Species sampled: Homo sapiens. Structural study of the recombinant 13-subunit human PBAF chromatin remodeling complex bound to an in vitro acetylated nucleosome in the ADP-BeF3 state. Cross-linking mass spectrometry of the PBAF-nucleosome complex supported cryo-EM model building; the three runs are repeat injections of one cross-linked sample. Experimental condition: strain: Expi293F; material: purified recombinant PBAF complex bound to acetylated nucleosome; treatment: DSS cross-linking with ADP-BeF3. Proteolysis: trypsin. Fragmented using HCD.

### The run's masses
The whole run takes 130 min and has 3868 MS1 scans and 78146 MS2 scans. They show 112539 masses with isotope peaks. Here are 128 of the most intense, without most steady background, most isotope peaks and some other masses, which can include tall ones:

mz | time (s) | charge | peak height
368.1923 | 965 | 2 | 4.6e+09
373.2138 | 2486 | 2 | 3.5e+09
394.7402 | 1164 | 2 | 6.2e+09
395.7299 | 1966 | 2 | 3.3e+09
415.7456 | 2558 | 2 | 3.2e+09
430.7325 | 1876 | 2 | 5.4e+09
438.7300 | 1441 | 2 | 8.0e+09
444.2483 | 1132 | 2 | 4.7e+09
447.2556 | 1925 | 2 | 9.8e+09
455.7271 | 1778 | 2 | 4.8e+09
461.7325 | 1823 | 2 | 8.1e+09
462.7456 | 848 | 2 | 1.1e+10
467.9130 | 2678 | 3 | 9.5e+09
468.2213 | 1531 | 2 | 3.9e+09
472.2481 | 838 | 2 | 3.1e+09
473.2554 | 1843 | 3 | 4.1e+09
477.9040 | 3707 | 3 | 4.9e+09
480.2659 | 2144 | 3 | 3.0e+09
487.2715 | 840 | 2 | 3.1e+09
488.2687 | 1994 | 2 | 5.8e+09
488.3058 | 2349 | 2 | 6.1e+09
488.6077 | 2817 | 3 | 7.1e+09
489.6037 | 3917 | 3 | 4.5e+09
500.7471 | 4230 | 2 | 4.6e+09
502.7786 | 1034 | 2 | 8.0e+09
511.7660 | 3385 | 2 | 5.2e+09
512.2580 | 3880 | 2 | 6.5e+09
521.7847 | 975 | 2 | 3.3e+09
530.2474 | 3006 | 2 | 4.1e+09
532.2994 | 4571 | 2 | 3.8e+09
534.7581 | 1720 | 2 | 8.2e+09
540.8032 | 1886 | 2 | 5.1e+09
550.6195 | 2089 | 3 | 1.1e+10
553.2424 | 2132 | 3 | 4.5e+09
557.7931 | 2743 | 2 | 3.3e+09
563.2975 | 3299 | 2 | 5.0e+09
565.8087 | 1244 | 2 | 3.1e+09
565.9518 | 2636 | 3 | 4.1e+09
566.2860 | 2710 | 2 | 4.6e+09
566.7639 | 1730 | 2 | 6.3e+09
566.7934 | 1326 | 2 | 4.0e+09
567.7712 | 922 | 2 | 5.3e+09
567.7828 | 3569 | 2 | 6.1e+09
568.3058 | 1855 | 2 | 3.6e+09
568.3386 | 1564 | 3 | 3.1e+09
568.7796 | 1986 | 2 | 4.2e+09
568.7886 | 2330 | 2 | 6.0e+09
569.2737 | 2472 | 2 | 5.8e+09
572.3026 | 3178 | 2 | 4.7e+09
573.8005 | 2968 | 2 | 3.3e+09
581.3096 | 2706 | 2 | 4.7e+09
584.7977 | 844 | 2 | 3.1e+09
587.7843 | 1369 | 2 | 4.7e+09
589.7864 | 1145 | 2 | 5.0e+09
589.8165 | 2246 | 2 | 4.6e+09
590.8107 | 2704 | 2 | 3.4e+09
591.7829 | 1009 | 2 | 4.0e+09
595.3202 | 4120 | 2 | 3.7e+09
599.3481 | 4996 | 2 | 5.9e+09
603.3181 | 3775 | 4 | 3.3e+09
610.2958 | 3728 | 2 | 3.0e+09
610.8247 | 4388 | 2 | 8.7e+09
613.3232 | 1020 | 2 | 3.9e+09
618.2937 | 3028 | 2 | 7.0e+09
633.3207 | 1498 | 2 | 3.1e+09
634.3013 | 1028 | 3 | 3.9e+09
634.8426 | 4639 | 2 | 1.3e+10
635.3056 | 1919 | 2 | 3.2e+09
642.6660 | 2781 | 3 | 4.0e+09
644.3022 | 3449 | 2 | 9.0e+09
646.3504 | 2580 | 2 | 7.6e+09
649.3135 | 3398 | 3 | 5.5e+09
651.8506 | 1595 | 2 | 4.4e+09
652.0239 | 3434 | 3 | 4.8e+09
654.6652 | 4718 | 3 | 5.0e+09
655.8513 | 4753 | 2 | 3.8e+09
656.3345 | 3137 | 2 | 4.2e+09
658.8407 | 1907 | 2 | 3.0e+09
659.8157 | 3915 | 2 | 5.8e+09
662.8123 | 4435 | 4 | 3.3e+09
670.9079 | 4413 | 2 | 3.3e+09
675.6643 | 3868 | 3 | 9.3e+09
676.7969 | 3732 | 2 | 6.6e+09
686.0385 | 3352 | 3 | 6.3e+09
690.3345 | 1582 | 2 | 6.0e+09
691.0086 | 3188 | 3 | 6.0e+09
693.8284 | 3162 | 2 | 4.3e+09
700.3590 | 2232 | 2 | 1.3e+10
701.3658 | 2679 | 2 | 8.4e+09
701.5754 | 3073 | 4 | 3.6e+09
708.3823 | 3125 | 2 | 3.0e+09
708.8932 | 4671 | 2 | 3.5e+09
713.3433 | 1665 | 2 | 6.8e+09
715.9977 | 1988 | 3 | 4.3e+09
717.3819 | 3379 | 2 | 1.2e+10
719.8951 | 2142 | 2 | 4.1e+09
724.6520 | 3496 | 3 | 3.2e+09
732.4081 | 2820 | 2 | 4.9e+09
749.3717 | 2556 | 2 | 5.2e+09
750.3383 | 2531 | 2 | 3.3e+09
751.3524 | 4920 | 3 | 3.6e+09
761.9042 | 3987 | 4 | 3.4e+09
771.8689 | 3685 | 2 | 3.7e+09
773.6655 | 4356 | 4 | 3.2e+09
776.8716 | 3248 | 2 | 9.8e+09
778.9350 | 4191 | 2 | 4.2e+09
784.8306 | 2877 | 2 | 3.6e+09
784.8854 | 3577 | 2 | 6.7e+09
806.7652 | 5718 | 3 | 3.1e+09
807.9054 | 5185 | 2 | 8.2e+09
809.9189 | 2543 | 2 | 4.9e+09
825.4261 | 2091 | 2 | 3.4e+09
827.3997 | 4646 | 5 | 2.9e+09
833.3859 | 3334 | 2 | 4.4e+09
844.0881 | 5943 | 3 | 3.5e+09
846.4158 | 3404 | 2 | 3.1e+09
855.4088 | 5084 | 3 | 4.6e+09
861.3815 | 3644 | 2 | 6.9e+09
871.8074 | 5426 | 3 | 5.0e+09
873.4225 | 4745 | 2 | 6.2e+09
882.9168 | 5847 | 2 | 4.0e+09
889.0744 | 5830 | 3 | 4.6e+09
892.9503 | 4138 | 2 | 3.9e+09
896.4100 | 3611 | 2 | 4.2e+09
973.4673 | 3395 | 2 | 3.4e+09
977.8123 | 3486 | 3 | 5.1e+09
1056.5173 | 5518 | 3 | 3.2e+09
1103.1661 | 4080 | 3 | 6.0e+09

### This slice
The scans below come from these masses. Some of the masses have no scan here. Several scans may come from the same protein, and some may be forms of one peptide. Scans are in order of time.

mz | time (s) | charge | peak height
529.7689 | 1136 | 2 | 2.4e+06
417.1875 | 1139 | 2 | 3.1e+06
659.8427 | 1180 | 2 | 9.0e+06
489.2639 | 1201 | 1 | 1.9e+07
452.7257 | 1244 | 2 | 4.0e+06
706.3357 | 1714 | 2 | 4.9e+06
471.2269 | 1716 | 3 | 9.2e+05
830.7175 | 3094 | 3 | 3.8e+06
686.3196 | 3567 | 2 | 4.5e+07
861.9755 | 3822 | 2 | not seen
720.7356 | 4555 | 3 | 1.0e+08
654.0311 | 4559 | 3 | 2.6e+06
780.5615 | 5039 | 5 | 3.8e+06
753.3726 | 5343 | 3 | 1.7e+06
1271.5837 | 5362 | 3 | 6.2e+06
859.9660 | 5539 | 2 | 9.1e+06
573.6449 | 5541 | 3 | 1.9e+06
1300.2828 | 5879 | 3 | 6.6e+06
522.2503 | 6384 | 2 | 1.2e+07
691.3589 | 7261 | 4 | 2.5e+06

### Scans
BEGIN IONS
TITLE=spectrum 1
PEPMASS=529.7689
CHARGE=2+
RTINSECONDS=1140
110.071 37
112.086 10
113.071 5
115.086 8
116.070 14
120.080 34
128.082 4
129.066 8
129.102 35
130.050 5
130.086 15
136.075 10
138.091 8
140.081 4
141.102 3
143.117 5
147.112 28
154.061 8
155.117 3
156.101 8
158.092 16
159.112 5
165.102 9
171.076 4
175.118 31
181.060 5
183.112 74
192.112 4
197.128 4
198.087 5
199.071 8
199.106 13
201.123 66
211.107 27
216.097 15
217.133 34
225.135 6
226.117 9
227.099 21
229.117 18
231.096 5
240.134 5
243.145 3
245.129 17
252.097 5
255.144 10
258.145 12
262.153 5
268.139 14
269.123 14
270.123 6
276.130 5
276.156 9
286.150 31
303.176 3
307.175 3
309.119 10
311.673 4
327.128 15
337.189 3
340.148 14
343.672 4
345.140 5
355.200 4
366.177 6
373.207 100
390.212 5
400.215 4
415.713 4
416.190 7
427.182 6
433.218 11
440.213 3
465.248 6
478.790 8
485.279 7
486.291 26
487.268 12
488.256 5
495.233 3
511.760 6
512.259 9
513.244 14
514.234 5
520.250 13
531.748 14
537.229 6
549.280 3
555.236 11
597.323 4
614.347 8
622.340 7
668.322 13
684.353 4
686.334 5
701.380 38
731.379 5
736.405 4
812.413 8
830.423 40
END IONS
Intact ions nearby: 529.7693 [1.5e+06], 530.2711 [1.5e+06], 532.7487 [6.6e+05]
Annotated peaks: y_3 = 373.207, a_2 = 201.123, y_7 = 830.423, y_6 = 701.380, y_1-H2O = 129.102, y_1 = 147.112, b_2-H2O = 211.107, y_4 = 486.291, b_2 = 229.117, y_1-NH3 = 130.086, int(ESQ-H2O) = 327.128, b_3-H2O = 340.148, b_6-H2O = 668.322, y_2-H2O = 258.145, b_5-H2O = 555.236, y_2 = 276.156, y_7-H2O = 812.413, y_5 = 614.347, b_4-H2O = 427.182, y_8(2+) = 465.248, int(ESQ) = 345.140, b_6 = 686.334, y_5-NH3 = 597.323, y_7(2+) = 415.713, y_3-H2O = 355.200, y_6-NH3 = 684.353
Match: EVESQLPEK (near certain, 99%)
Protein: SWI/SNF-related matrix-associated actin-dependent regulator of chromatin subfamily A member 2 (SMARCA2, P51531)

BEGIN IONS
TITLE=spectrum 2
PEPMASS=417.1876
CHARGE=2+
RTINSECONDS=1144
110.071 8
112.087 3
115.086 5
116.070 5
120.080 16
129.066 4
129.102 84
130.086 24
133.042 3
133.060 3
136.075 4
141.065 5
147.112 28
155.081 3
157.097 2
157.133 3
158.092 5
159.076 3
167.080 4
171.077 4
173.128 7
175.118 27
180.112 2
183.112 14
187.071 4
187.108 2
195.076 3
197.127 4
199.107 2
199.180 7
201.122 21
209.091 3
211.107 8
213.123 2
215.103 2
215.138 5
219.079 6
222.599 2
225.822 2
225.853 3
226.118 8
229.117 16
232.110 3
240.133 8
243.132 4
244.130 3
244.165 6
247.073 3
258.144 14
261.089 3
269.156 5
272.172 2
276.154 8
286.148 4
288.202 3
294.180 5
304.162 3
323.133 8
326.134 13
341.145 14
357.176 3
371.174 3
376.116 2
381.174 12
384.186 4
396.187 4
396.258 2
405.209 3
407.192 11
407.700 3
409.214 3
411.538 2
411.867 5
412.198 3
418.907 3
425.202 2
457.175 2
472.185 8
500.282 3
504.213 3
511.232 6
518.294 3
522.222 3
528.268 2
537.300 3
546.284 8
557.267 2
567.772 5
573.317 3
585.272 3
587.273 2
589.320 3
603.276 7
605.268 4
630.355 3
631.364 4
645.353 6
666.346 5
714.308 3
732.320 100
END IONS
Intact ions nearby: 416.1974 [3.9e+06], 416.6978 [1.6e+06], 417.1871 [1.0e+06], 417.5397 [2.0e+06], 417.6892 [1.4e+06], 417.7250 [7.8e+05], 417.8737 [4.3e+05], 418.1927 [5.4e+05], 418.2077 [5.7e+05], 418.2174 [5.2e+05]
Annotated peaks: a_2 = 201.122, b_2 = 229.117, y_3 = 258.144, b_3-H2O = 326.134, y_3-H2O = 240.133, b_2-H2O = 211.107, y_1 = 116.070, b_4-H2O = 457.175, y_2 = 187.108
Match: IDDMTAAP (long shot, 30%) / another sequence or form (likely, 70%)
Protein: Replication protein A 32 kDa subunit (RPA2, P15927), if the peptide is right

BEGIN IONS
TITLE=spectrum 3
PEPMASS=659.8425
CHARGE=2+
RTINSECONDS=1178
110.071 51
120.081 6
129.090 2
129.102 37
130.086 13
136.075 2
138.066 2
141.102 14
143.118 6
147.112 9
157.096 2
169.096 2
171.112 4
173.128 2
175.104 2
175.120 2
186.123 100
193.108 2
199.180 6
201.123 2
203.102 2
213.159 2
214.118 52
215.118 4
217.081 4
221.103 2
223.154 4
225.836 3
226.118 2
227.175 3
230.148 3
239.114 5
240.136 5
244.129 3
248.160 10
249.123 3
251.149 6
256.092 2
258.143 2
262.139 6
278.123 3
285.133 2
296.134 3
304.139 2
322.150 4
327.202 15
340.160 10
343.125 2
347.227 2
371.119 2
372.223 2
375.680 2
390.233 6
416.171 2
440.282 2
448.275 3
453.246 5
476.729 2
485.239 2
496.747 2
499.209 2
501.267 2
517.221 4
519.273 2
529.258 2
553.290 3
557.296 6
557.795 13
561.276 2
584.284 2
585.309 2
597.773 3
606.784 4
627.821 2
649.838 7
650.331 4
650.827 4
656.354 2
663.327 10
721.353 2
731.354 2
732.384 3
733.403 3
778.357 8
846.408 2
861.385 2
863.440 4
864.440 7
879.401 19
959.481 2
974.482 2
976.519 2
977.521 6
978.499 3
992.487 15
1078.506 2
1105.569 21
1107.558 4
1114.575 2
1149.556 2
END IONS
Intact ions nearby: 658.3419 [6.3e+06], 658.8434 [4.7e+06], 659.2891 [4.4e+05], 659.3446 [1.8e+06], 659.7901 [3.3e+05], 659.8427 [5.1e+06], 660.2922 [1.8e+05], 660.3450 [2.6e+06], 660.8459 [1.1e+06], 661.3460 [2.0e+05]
Annotated peaks: a_2 = 186.123, b_2 = 214.118, y_1-H2O = 129.102, y_10 = 1105.569, y_8 = 879.401, b_3 = 327.202, y_9 = 992.487, y_1-NH3 = 130.086, y_6 = 663.327, y_1 = 147.112, y_7 = 778.357, int(IL-CO) = 199.180, y_2 = 262.139, y_3 = 390.233, int(EK-H2O) = 240.136, int(TD) = 217.081, y_10(2+) = 553.290, int(EK-CO) = 230.148, int(IL) = 227.175, y_2-H2O = 244.129, int(EK) = 258.143, y_8-H2O = 861.385, y_9-H2O = 974.482, y_3-H2O = 372.223, y_4 = 519.273, y_9(2+) = 496.747, b_6 = 656.354, y_4-H2O = 501.267, b_4 = 440.282
Match: (carb)-GILLTDGSEKDK (likely, 80%) / another sequence or form (long shot, 20%)
Protein: SWI/SNF-related matrix-associated actin-dependent regulator of chromatin subfamily A member 2 (SMARCA2, P51531), if the peptide is right

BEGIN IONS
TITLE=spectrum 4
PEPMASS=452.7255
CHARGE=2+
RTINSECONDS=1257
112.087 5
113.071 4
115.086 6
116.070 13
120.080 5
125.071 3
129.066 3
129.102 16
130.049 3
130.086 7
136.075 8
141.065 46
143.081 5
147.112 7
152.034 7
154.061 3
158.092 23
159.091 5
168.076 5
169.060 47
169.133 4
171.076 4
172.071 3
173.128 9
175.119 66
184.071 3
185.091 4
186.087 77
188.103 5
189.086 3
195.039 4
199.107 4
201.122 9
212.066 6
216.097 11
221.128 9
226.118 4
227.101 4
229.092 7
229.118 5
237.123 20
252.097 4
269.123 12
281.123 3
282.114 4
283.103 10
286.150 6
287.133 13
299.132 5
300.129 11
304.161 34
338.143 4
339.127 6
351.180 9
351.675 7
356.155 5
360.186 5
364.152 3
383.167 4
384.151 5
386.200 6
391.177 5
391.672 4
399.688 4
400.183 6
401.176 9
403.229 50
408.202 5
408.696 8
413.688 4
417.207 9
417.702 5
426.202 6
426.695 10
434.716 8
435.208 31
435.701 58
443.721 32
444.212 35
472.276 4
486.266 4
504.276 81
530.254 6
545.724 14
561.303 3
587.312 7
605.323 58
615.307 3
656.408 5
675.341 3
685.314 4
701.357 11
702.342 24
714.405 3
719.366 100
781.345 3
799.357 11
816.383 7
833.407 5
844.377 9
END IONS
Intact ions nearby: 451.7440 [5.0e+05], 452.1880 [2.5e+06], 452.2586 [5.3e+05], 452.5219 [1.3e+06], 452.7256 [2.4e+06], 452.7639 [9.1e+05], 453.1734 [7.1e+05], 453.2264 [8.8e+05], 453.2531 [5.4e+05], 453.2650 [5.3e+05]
Annotated peaks: y_6 = 719.366, y_4 = 504.276, b_2 = 186.087, y_1 = 175.119, y_3 = 403.229, b_2-NH3 = 169.060, p-NH3(2+) = 444.212, p-H2O(2+) = 443.721, y_6-NH3 = 702.342, a_2 = 158.092, b_3 = 287.133, b_3-H2O = 269.123, y_6-H2O = 701.357, int(NT) = 216.097, y_7(2+) = 417.207, y_6-H2O(2+) = 351.180, b_4 = 401.176, int(DL-CO) = 201.122, y_7-NH3(2+) = 408.696, y_6-NH3(2+) = 351.675, y_7-NH3 = 816.383, y_3-NH3 = 386.200, immonium R-NH3 = 112.087, y_7 = 833.407, y_6(2+) = 360.186, int(NT-CO) = 188.103, b_4-NH3 = 384.151, int(DL) = 229.118, y_7-H2O(2+) = 408.202, b_2-H2O = 168.076, y_4-H2O = 486.266, b_4-H2O = 383.167
Match: ANTNTDLR (likely, 70%) / another sequence or form (long shot, 30%)
Protein: Transmembrane protein 268 (TMEM268, Q5VZI3), if the peptide is right

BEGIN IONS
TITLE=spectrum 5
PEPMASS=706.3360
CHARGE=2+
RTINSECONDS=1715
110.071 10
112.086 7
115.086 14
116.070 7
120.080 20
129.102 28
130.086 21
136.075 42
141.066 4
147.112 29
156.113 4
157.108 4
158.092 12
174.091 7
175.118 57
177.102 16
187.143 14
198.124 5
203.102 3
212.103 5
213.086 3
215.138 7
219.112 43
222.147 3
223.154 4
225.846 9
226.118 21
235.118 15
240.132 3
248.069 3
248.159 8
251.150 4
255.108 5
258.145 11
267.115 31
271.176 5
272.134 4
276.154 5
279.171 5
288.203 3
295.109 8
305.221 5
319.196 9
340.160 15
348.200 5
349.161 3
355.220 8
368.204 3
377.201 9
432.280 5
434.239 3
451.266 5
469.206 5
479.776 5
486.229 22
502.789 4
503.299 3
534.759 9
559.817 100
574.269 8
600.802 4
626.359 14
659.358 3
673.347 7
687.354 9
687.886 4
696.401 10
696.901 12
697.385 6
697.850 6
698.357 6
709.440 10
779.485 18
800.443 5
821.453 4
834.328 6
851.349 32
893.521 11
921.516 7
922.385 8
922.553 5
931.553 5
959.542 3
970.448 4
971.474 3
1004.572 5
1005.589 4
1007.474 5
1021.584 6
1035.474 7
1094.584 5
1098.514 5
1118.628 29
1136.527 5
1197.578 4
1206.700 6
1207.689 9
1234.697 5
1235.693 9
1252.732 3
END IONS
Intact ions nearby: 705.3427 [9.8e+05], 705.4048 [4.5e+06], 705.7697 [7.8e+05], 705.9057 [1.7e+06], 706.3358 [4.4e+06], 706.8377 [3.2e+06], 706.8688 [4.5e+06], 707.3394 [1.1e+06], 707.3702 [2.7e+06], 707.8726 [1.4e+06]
Annotated peaks: immonium Y = 136.075, b_7 = 851.349, y_1 = 147.112, y_1-H2O = 129.102, b_4 = 486.229, y_1-NH3 = 130.086, y_2-H2O = 258.145, y_3 = 377.201, b_8 = 922.385, immonium R-NH3 = 112.086, b_9 = 1035.474, b_7-NH3 = 834.328, a_9 = 1007.474, b_2-NH3 = 255.108, y_2 = 276.154, b_10 = 1136.527, b_4-NH3 = 469.206, b_2 = 272.134
Match: RDVDYSDALTEK (near certain, 99%)
Protein: SWI/SNF-related matrix-associated actin-dependent regulator of chromatin subfamily A member 2 (SMARCA2, P51531)
Likely also present: YMPQNPHIIATK [z=2] - y_2 = 248.159, b_2 = 295.109, y_3 = 319.196, y_4 = 432.280, y_8 = 893.521, y_10 = 1118.628

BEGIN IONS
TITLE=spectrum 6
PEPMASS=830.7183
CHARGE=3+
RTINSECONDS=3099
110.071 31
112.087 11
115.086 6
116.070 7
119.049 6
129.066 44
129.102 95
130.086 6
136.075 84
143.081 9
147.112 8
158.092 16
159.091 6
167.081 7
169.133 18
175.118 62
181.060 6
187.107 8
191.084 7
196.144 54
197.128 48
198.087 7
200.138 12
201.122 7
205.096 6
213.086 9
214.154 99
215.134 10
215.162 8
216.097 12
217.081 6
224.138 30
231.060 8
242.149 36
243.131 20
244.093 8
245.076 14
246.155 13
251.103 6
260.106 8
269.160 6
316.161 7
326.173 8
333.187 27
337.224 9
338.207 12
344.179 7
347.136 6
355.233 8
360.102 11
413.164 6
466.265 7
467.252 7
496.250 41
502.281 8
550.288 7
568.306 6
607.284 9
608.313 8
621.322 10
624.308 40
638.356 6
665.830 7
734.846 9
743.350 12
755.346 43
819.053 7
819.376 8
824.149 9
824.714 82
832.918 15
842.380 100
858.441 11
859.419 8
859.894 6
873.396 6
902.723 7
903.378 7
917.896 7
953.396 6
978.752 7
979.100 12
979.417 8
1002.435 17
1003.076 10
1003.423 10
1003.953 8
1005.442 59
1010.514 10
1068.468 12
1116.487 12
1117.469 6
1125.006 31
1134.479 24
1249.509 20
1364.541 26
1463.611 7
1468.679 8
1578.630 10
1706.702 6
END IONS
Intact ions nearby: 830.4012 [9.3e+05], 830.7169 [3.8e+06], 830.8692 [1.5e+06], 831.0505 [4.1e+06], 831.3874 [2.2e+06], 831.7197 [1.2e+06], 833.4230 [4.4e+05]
Annotated peaks: y_7 = 842.380, a_2 = 214.154, immonium Y = 136.075, p-H2O(3+) = 824.714, y_1 = 175.118, y_8 = 1005.442, y_6 = 755.346, y_4 = 496.250, y_5 = 624.308, b_2 = 242.149, y_19(2+) = 1125.006, b_2-H2O = 224.138, y_3 = 333.187, y_11 = 1364.541, y_9 = 1134.479, y_10 = 1249.509, int(IE) = 243.131, y_1-NH3 = 158.092, int(DE) = 245.076, y_2 = 246.155, int(AK) = 200.138, y_18(2+) = 1068.468, b_13(2+) = 743.350, int(QD-CO) = 216.097, y_9-H2O = 1116.487, b_3-NH3 = 338.207, int(DDE) = 360.102, immonium R-NH3 = 112.087, b_9-NH3 = 1010.514, y_13 = 1578.630, b_11(2+) = 621.322, b_3-H2O = 337.224, y_5-NH3 = 607.284, b_13-NH3(2+) = 734.846, int(DD) = 231.060, int(QD) = 244.093, b_3 = 355.233, b_13-NH3 = 1468.679, int(MQ) = 260.106, b_4-H2O = 466.265, y_12 = 1463.611, b_4-NH3 = 467.252, int(IET) = 344.179, y_15(2+) = 917.896, y_3-NH3 = 316.161, int(DE-CO) = 217.081, b_6-H2O = 638.356, y_14 = 1706.702, b_15-NH3(2+) = 859.894, int(SMQ) = 347.136, int(YS) = 251.103, y_9-NH3 = 1117.469
Match: QIIETAKQDVDDEYSMQYSAR (near certain, 99%)
Protein: SWI/SNF-related matrix-associated actin-dependent regulator of chromatin subfamily A member 2 (SMARCA2, P51531)

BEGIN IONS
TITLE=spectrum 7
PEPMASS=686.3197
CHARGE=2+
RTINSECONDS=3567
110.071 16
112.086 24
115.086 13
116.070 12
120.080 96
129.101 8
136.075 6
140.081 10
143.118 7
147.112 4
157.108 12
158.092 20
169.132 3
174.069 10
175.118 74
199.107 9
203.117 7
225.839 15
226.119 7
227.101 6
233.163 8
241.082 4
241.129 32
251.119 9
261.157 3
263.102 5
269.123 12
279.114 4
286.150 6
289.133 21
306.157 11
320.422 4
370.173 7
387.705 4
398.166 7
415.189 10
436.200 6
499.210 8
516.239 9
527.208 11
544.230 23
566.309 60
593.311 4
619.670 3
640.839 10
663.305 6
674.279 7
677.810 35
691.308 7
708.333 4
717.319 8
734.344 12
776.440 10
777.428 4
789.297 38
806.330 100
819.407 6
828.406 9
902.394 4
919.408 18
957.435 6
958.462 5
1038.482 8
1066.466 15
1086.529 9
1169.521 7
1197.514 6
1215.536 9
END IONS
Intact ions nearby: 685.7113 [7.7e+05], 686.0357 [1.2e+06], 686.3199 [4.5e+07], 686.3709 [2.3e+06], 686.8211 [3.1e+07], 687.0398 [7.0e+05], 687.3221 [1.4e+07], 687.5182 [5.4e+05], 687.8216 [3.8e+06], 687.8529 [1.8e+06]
Annotated peaks: b_6 = 806.330, immonium F = 120.080, y_1 = 175.118, y_4 = 566.309, b_6-NH3 = 789.297, p-NH3(2+) = 677.810, immonium R-NH3 = 112.086, b_4 = 544.230, y_2-NH3 = 289.133, y_1-NH3 = 158.092, b_7 = 919.408, b_8 = 1066.466, y_1-H2O = 157.108, b_2-NH3 = 269.123, y_2 = 306.157, b_4-NH3 = 527.208, b_3 = 415.189, a_4 = 516.239, int(FM-CO) = 251.119, y_9 = 1215.536, y_6 = 828.406, a_8 = 1038.482, int(LF-CO) = 233.163, a_9 = 1169.521, b_5-NH3 = 674.279, b_3-NH3 = 398.166, b_5 = 691.308, y_3-NH3 = 436.200, y_7 = 957.435, a_5 = 663.305, b_9 = 1197.514, b_2 = 286.150, int(FD) = 263.102, int(FM) = 279.114, b_7-NH3 = 902.394, int(LF) = 261.157
Match: REEEFDLFMR (near certain, 99%)
Protein: SWI/SNF-related matrix-associated actin-dependent regulator of chromatin subfamily A member 2 (SMARCA2, P51531)

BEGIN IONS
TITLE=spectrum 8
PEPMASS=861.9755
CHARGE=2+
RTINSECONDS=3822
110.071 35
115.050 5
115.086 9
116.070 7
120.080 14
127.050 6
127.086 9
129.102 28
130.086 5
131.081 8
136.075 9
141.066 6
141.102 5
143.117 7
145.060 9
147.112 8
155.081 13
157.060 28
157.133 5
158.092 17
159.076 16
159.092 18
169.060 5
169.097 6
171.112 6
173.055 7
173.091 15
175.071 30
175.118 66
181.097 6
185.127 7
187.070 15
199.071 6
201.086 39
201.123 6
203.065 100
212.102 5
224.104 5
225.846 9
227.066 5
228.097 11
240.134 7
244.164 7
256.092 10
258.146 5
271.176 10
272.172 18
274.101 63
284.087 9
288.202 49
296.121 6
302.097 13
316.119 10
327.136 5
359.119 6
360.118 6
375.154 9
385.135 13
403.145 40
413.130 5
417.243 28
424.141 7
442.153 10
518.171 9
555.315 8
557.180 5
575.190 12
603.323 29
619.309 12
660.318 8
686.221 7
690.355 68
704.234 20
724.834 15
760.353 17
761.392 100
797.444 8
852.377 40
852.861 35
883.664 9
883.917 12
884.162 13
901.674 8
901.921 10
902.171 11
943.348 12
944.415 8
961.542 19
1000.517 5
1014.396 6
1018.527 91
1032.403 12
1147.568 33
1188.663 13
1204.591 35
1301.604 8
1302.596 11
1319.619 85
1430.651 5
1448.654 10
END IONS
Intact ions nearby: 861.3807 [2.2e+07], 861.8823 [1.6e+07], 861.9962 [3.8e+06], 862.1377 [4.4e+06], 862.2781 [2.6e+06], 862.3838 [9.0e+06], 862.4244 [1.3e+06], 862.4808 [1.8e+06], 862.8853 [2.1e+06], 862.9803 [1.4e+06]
Annotated peaks: no assignments
Match: unknown
A peptide near this m/z would explain some peaks: SDAEDGEGTVASWELR [z=2] - y_1 = 175.118, b_2 = 203.065, b_3 = 274.101, y_2 = 288.202, b_4 = 403.145, y_3 = 417.243, b_5 = 518.171, b_6 = 575.190, y_4 = 603.323, y_5 = 690.355, b_7 = 704.234, y_6 = 761.392, y_9 = 1018.527, y_10 = 1147.568, y_11 = 1204.591, y_12 = 1319.619

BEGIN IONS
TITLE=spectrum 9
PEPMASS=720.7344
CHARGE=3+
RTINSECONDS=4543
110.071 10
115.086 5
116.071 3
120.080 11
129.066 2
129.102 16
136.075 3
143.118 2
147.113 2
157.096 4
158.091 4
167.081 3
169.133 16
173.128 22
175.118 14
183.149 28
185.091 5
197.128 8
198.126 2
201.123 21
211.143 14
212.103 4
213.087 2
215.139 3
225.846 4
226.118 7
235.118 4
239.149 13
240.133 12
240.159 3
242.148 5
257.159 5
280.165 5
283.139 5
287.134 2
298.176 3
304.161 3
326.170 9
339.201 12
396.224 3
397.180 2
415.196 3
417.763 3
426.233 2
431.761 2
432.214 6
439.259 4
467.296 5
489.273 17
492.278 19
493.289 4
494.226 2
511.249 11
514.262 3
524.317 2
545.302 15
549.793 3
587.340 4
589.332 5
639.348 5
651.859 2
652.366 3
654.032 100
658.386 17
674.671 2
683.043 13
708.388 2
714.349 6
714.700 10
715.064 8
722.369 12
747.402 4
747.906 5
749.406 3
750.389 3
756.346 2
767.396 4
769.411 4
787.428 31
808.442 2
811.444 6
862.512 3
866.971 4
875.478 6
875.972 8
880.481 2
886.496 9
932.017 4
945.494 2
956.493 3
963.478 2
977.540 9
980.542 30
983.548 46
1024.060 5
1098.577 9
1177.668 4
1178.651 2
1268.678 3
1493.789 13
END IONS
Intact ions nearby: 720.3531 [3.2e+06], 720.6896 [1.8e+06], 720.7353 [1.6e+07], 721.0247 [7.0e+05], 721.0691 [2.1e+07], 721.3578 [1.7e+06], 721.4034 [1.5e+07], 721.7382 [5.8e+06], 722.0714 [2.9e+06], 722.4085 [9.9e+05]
Annotated peaks: y_17(3+) = 654.032, y_8 = 983.548, y_6 = 787.428, y_17(2+) = 980.542, int(PI-CO) = 183.149, a_2 = 173.128, b_2 = 201.123, y_8(2+) = 492.278, y_5 = 658.386, int(PV-CO) = 169.133, y_4 = 545.302, y_1 = 175.118, int(PI) = 211.143, y_13 = 1493.789, y_18(3+) = 683.043, int(PIQ) = 339.201, int(PQGLD) = 511.249, int(LDP) = 326.170, y_7 = 886.496, y_9 = 1098.577, p-NH3(3+) = 715.064, int(PV) = 197.128, y_15(2+) isotope = 875.972, int(PQ) = 226.118, y_14(2+) = 811.444, y_15(2+) = 875.478, y_3 = 432.214, y_18(2+) = 1024.060, int(PQG) = 283.139, int(IQ) = 242.148, int(SP) = 185.091, int(QK) = 257.159, b_3-H2O = 280.165, b_11(2+) = 589.332, y_13(2+) isotope = 747.906, int(PIQK) = 467.296, y_13(2+) = 747.402, int(SP-CO) = 157.096, y_6-H2O = 769.411, y_1-NH3 = 158.091, y_16(2+) = 932.017, y_2 = 304.161, b_3 = 298.176, y_9(2+) = 549.793, int(PQGL) = 396.224, y_11 = 1268.678, int(SP-H2O) = 167.081, y_3-NH3 = 415.196, int(SPIQ) = 426.233, y_2-NH3 = 287.134, int(DP) = 213.087
Match: ISPIQKPQGLDPVEILQER (near certain, 99%)
Protein: SWI/SNF-related matrix-associated actin-dependent regulator of chromatin subfamily A member 2 (SMARCA2, P51531)

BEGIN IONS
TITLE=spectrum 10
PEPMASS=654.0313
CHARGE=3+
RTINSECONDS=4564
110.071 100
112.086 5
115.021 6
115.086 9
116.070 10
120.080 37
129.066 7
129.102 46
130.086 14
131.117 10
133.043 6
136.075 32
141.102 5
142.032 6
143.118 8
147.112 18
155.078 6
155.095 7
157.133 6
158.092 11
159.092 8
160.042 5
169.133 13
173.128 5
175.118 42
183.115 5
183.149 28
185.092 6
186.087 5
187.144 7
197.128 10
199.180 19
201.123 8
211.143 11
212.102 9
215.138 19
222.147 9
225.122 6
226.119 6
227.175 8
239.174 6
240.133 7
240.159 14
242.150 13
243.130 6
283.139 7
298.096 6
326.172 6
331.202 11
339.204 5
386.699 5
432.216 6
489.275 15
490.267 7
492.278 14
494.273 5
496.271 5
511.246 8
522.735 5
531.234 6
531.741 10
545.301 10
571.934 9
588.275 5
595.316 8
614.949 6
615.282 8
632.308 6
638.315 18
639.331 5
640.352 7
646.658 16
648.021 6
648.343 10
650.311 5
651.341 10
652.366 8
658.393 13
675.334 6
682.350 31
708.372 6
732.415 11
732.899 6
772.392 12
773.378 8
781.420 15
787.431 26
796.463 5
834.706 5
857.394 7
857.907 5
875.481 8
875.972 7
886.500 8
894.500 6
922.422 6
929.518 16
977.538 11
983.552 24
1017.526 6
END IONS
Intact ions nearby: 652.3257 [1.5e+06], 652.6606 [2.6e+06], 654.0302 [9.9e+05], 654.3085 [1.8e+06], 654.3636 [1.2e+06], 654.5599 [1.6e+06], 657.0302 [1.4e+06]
Compared with scan 9, this peptide measures about 200.11 Da lighter. Recurring here: scan 9's y_3, y_4, y_5, y_6, y_7, y_8, y_8(2+) and y_15(2+). Moved by the same mass, divided by the ion's charge: that scan's b_11(2+) to 489.275 (b_9(2+) here).
Annotated peaks: y_1 = 175.118, a_2 = 183.149, y_6 = 787.431, y_8 = 983.552, b_9(2+) = 489.275, y_8(2+) = 492.278, y_5 = 658.393, b_2 = 211.143, b_9 = 977.538, y_1-NH3 = 158.092, b_7-NH3 = 732.415, y_4 = 545.301, y_7 = 886.500, y_15(2+) = 875.481, int(PQG) = 283.139, int(LDP) = 326.172, y_3 = 432.216, p-H2O(3+) = 648.021, immonium R-NH3 = 112.086, b_3 = 339.204
Match: PIQKPQGLDPVEILQER (near certain, 99%)
Protein: SWI/SNF-related matrix-associated actin-dependent regulator of chromatin subfamily A member 2 (SMARCA2, P51531)

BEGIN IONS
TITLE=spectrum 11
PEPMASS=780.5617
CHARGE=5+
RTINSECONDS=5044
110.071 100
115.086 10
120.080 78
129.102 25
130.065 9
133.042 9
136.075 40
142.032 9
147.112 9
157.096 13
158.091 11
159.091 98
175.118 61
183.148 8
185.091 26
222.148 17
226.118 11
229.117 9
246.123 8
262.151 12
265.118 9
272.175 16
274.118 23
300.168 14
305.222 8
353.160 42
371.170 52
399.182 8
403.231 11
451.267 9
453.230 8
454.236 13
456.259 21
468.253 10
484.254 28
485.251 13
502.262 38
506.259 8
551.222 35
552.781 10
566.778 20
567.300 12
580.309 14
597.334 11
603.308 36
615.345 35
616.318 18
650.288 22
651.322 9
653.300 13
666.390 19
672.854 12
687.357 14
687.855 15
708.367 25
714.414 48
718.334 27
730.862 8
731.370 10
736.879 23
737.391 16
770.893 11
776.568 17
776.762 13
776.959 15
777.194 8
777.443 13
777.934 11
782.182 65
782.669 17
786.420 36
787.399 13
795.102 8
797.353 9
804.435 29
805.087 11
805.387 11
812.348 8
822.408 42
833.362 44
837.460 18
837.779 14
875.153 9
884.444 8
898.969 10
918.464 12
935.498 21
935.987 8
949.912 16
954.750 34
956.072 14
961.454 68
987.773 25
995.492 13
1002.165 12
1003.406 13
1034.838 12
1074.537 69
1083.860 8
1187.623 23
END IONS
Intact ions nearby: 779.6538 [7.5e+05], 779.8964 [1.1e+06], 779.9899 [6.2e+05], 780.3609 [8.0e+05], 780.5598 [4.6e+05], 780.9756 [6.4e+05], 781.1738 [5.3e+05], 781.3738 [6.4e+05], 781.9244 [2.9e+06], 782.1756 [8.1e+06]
Annotated peaks: immonium H = 110.071, immonium F = 120.080, y_1 = 175.118, y_7 = 822.408, immonium Y = 136.075, y_11(2+) = 603.308, b_24(3+) = 954.750, b_25(3+) = 987.773, y_6 = 708.367, y_11-H2O = 1187.623, b_2 = 274.118, y_8 = 935.498, p-NH3(5+) = 776.568, p-NH3(5+) 2nd isotope = 776.959, y_4 = 580.309, p-NH3(5+) isotope = 776.762, y_8-NH3 = 918.464, y_7-NH3 = 805.387, y_1-NH3 = 158.091, y_8(2+) = 468.253, immonium C(cam) = 133.042, y_3 = 451.267, a_2 = 246.123
Match: IC(cam)NHPYMFQHIEESFAEHLGYSNGVINGAELYR at M+3 (toss-up, 55%) / IC(cam)NHPYMFQHIEESFAEHLGYSN(deam)GVINGAELYR at M+2 (long shot, 20%) / IC(cam)N(deam)HPYMFQHIEESFAEHLGYSNGVINGAELYR at M+2 (long shot, 10%) / another sequence or form (long shot, 15%)
Protein: SWI/SNF-related matrix-associated actin-dependent regulator of chromatin subfamily A member 2 (SMARCA2, P51531)

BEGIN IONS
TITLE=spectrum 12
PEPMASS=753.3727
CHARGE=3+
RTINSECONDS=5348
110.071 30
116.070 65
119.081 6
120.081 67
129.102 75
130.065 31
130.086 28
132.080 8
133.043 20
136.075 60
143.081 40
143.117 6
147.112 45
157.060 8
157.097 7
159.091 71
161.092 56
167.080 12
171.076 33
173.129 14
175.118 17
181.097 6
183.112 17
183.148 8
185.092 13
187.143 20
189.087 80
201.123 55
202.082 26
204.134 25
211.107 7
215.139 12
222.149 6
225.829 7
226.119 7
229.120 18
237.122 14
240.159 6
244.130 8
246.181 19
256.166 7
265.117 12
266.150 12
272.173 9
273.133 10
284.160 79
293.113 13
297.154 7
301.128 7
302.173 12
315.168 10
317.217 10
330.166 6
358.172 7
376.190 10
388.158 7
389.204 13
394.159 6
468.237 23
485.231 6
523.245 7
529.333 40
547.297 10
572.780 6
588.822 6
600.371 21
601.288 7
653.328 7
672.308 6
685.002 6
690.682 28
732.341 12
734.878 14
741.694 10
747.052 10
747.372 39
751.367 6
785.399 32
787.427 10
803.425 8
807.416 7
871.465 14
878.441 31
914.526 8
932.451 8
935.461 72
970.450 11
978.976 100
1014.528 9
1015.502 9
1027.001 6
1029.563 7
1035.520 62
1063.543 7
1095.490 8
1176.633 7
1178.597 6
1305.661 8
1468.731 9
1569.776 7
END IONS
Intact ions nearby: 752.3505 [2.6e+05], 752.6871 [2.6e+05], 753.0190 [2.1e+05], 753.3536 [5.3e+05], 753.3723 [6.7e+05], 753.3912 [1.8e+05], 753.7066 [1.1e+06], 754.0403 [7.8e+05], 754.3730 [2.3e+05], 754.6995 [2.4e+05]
Annotated peaks: y_16(2+) = 978.976, b_2 = 189.087, b_3-H2O = 284.160, y_1-H2O = 129.102, y_15(2+) = 935.461, immonium W = 159.091, immonium F = 120.081, y_17(2+) = 1035.520, immonium Y = 136.075, a_2 = 161.092, int(LS) = 201.123, y_1 = 147.112, y_5 = 529.333, p-H2O(3+) = 747.372, b_2-H2O = 171.076, y_13(2+) = 785.399, y_14(2+) = 878.441, y_1-NH3 = 130.086, y_17(3+) = 690.682, int(SN) = 202.082, y_6 = 600.371, int(TL-CO) = 187.143, y_2 = 246.181, int(LS-H2O) = 183.112, y_3(2+) = 173.129, int(TY-CO) = 237.122, y_12(2+) = 734.878, b_4 = 389.204, int(PS) = 185.092, int(YE) = 293.113, int(PS-H2O) = 167.080, int(TY) = 265.117, b_3 = 302.173, int(TL) = 215.139, y_16-NH3(2+) = 970.450, int(NW-CO) = 273.133, int(LSN) = 315.168, y_12 = 1468.731, int(DK) = 244.130, y_11 = 1305.661, int(PS-CO) = 157.097, int(SNW) = 388.158, y_10 = 1176.633, int(NW) = 301.128, y_5-H2O(2+) = 256.166, y_13 = 1569.776, y_9 = 1029.563, int(LSN-H2O) = 297.154, y_10(2+) = 588.822, b_5-H2O = 485.231, int(TYE) = 394.159, y_17-NH3(2+) = 1027.001, b_6-NH3 = 672.308
Match: STLSNWTYEFDKWAPSVVK (near certain, 99%)
Protein: SWI/SNF-related matrix-associated actin-dependent regulator of chromatin subfamily A member 2 (SMARCA2, P51531)

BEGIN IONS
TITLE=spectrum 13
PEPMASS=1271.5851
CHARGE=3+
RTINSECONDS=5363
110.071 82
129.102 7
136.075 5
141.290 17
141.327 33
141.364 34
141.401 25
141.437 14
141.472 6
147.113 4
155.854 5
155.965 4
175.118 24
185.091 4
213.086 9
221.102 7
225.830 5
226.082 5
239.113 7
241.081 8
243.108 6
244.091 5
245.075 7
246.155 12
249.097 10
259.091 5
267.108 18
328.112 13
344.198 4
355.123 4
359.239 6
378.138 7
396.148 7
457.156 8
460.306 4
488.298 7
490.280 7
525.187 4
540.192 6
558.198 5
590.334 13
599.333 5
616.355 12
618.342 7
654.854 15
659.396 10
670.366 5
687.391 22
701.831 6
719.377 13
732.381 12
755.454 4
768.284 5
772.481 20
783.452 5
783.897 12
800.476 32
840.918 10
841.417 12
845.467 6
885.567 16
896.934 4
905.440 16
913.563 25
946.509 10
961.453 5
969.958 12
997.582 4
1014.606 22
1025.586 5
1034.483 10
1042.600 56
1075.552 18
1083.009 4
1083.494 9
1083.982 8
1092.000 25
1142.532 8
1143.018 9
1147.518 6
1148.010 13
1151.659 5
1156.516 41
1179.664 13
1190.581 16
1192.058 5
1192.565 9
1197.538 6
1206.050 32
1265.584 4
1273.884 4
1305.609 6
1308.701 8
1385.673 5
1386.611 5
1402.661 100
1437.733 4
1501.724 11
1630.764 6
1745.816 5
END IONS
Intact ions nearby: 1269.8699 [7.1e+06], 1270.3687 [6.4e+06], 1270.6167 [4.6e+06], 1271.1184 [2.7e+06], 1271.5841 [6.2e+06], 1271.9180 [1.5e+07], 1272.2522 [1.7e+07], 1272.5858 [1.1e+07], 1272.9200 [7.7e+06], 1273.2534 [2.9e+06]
Annotated peaks: y_12 = 1402.661, immonium H = 110.071, b_9 = 1042.600, b_19(2+) = 1156.516, b_20(2+) = 1206.050, b_7 = 800.476, b_18(2+) = 1092.000, b_8 = 913.563, y_1 = 175.118, b_6 = 687.391, a_9 = 1014.606, a_7 = 772.481, int(EH) = 267.108, y_9 = 1075.552, y_10 = 1190.581, b_15(2+) = 905.440, a_8 = 885.567, b_11(2+) = 654.854, b_19-NH3(2+) = 1148.010, b_10 = 1179.664, b_12(2+) = 719.377, int(PDD) = 328.112, b_10(2+) = 590.334, b_14(2+) isotope = 841.417, y_2 = 246.155, y_6 = 732.381, b_16(2+) = 969.958, b_13(2+) = 783.897, b_5 = 616.355, y_13 = 1501.724, int(EH-H2O) = 249.097, a_6 = 659.396, b_14(2+) = 840.918, b_17(2+) = 1034.483, y_8 = 946.509, int(PD) = 213.086, int(EE-H2O) = 241.081, b_11 = 1308.701, int(PDDE) = 457.156, y_4 = 490.280, int(ED) = 245.075, y_5 = 618.342, int(EHE-H2O) = 378.138, int(EHE) = 396.148, b_4 = 488.298, int(EH-CO) = 239.113, y_7 = 845.467, int(NQ) = 243.108, y_12(2+) = 701.831, y_11 = 1305.609, b_19-H2O(2+) = 1147.518, y_14 = 1630.764, y_3 = 359.239, b_20-NH3(2+) = 1197.538, b_7-NH3 = 783.452, int(EE) = 259.091, b_16-NH3(2+) = 961.453, b_6-NH3 = 670.366, b_5-NH3 = 599.333, int(EN) = 244.091, a_10 = 1151.659, int(EN-H2O) = 226.082, b_12 = 1437.733, int(PD-CO) = 185.091, b_6(2+) = 344.198, p-H2O(3+) = 1265.584, b_15-NH3(2+) = 896.934
Match: RAFLQAILEHEEENEEEDEVPDDETLNQMIAR (near certain, 99%)
Protein: SWI/SNF-related matrix-associated actin-dependent regulator of chromatin subfamily A member 2 (SMARCA2, P51531)

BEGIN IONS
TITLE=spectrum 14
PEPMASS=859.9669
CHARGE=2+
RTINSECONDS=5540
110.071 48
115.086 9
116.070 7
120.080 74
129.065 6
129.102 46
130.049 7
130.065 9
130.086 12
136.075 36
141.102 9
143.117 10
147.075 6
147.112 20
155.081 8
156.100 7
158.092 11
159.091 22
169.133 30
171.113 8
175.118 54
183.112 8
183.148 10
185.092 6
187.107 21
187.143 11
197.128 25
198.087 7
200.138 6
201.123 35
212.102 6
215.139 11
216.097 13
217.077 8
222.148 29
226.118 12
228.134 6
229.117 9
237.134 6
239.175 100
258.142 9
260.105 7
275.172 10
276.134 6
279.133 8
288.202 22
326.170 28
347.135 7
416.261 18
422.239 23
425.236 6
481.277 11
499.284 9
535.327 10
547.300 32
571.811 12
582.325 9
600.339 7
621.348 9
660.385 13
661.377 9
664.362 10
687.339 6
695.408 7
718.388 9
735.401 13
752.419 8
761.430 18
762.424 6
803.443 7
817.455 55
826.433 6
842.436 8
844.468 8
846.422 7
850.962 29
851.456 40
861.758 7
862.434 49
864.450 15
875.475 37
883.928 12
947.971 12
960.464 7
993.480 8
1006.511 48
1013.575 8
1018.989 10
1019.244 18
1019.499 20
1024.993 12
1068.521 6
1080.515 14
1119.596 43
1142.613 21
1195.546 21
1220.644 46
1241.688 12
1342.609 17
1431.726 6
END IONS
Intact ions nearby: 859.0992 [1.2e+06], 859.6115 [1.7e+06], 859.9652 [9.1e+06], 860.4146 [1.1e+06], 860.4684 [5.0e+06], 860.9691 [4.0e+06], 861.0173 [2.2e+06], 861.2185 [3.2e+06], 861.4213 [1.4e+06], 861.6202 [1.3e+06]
Annotated peaks: y_1 = 175.118, y_8 = 1006.511, y_10 = 1220.644, y_9 = 1119.596, p-NH3(2+) = 851.456, y_7 = 875.475, y_4 = 547.300, p-H2O(2+) = 850.962, y_2 = 288.202, y_3 = 416.261, y_6 = 761.430, y_5 = 660.385, b_3-NH3 = 226.118, y_1-NH3 = 158.092, b_9 = 844.468, int(MNT) = 347.135, b_7 = 600.339, b_14 = 1431.726
Match: GKGGAKTLMNTIMQLR (very likely, 95%)
Protein: SWI/SNF-related matrix-associated actin-dependent regulator of chromatin subfamily A member 2 (SMARCA2, P51531)

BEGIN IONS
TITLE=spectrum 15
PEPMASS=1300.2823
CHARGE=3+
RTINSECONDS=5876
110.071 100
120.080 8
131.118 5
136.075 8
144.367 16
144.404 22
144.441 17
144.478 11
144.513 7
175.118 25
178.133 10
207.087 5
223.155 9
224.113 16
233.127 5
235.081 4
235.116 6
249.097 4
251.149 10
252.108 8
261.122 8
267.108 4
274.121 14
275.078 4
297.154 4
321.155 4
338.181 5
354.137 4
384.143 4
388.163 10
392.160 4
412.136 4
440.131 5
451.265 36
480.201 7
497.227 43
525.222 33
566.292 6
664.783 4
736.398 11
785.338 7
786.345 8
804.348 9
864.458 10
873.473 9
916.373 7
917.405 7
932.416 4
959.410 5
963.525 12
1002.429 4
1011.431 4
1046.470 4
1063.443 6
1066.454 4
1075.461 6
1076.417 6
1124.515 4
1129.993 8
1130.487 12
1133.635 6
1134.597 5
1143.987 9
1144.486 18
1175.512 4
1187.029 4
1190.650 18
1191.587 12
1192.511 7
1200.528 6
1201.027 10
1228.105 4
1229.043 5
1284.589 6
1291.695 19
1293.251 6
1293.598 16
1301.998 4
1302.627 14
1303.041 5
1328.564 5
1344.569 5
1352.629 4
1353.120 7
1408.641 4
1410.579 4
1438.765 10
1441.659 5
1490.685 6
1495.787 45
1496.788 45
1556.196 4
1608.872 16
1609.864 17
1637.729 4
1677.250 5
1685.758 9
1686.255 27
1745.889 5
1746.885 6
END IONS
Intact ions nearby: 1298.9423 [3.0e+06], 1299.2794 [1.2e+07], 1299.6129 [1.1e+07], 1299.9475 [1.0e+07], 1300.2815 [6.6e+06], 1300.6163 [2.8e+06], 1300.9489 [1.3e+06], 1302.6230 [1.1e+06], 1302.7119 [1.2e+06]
Annotated peaks: immonium H = 110.071, a_4 = 497.227, y_3 = 451.265, b_4 = 525.222, y_1 = 175.118, p-NH3(3+) = 1293.598, b_2 = 274.121, b_3 = 388.163, int(PYMFQH) = 804.348, immonium Y = 136.075, b_6 isotope = 786.345, immonium F = 120.080, b_7 = 916.373, b_6 = 785.338, b_8 = 1063.443, p-H2O(3+) = 1293.251, b_10 = 1328.564, y_2 = 338.181, int(PYM) = 392.160, int(C(cam)NH) = 412.136, b_10(2+) = 664.783, y_2-NH3 = 321.155
Match: IC(cam)NHPYMFQHIEESFAEHLGYSNGVINGAELYR at M+3 (likely, 70%) / IC(cam)NHPYMFQHIEESFAEHLGYSN(deam)GVINGAELYR at M+2 (long shot, 10%) / IC(cam)NHPYMFQHIEESFAEHLGYSNGVIN(deam)GAELYR at M+2 (long shot, 10%)
Protein: SWI/SNF-related matrix-associated actin-dependent regulator of chromatin subfamily A member 2 (SMARCA2, P51531)

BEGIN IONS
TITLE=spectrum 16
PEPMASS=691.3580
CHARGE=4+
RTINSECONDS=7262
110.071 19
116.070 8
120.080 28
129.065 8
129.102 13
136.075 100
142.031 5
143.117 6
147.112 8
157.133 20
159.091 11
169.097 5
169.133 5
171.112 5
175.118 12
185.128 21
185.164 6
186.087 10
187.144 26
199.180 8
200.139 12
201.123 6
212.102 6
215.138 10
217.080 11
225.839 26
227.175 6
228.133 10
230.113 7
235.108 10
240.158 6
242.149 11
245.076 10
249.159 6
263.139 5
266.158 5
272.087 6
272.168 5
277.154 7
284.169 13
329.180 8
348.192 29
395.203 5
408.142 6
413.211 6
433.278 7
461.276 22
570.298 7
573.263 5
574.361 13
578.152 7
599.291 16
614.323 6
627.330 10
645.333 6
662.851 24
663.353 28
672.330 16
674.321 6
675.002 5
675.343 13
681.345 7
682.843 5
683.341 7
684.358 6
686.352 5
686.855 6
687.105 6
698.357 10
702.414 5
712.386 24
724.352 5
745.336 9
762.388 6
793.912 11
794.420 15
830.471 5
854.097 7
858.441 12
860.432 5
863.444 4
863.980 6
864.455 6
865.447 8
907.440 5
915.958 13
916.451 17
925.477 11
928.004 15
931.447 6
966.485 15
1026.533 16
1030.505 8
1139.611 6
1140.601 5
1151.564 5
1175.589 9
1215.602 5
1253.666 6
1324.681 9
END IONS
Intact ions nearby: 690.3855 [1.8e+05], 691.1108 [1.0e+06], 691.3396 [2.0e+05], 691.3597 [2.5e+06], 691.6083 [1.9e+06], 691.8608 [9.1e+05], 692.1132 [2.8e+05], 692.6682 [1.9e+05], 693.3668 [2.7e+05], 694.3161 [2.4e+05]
Annotated peaks: immonium Y = 136.075, b_3 = 348.192, y_11(2+) isotope = 663.353, int(LT-CO) = 187.144, y_12(2+) = 712.386, y_11(2+) = 662.851, b_4 = 461.276, b_2 = 185.128, a_2 = 157.133, immonium H = 110.071, y_15(2+) isotope = 916.451, y_4 = 599.291, y_8 = 1026.533, y_6-NH3 = 794.420, y_16(2+) = 966.485, y_2 = 284.169, y_1-H2O = 129.102, b_5 = 574.361, y_15(2+) = 915.958, y_14(2+) = 858.441, int(NL-CO) = 200.139, int(TD) = 217.080, y_7 = 925.477, int(LQ) = 242.149, immonium W = 159.091, y_13(2+) = 793.912, int(AY) = 235.108, int(NL) = 228.133, int(AN) = 186.087, int(LT) = 215.138, y_10(2+) = 627.330, int(DE) = 245.076, y_5 = 698.357, y_11 = 1324.681, b_10 = 1175.589, int(LL-CO) = 199.180, y_1 = 147.112, int(NLT) = 329.180, y_17(2+) = 1030.505, int(YL) = 277.154, int(QT) = 230.113, y_5-NH3 = 681.345, a_4 = 433.278, p-NH3(4+) = 686.855, int(VA-CO) = 143.117, int(YL-CO) = 249.159, int(QT-H2O) = 212.102, y_10 = 1253.666, y_9 = 1139.611, y_3 = 413.211, p-NH3(4+) isotope = 687.105, int(LL) = 227.175, int(DEY) = 408.142, y_3-H2O = 395.203, b_7 = 830.471, b_6 = 702.414, y_2-H2O = 266.158, int(YV) = 263.139, y_15-NH3(2+) = 907.440, int(VA) = 171.112
Match: LAYLLQQTDEYVANLTNLVWEHK at M+1 (near certain, 99%)
Protein: SWI/SNF-related matrix-associated actin-dependent regulator of chromatin subfamily A member 2 (SMARCA2, P51531)

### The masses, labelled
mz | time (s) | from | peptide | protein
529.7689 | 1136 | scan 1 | EVESQLPEK | SMARCA2
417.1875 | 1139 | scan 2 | IDDMTAAP (only a guess) | RPA2, if the peptide is right
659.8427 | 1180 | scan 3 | (carb)-GILLTDGSEKDK (uncertain) | SMARCA2, if the peptide is right
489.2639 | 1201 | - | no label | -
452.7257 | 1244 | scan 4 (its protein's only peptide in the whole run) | ANTNTDLR (uncertain) | TMEM268, if the peptide is right (rests on one peptide)
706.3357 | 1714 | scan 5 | RDVDYSDALTEK | SMARCA2
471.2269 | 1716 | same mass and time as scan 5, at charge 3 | RDVDYSDALTEK | SMARCA2
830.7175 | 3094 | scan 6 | QIIETAKQDVDDEYSMQYSAR | SMARCA2
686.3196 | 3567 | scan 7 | REEEFDLFMR | SMARCA2
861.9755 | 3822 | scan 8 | no label | -
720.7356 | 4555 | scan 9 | ISPIQKPQGLDPVEILQER | SMARCA2
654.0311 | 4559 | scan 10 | PIQKPQGLDPVEILQER | SMARCA2
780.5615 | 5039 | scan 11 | IC(cam)NHPYMFQHIEESFAEHLGYSNGVINGAELYR at M+3 (uncertain) | SMARCA2
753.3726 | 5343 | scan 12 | STLSNWTYEFDKWAPSVVK | SMARCA2
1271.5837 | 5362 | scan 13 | RAFLQAILEHEEENEEEDEVPDDETLNQMIAR | SMARCA2
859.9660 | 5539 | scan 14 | GKGGAKTLMNTIMQLR | SMARCA2
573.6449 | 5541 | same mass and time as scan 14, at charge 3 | GKGGAKTLMNTIMQLR | SMARCA2
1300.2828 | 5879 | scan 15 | IC(cam)NHPYMFQHIEESFAEHLGYSNGVINGAELYR at M+3 (uncertain) | SMARCA2
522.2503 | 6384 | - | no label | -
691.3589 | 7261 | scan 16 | LAYLLQQTDEYVANLTNLVWEHK at M+1 | SMARCA2

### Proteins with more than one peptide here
- Scans 1, 5, 6, 7, 9, 10, 11, 12, 13, 14, 15 and 16: 11 peptides of SWI/SNF-related matrix-associated actin-dependent regulator of chromatin subfamily A member 2 (SMARCA2, P51531). These scans cover residues 328-346, 526-548, 676-696, 783-801, 953-961, 998-1013, 1015-1047, 1214-1255 and 1312-1323 of its 1590 residues. Scan 3 may belong here too.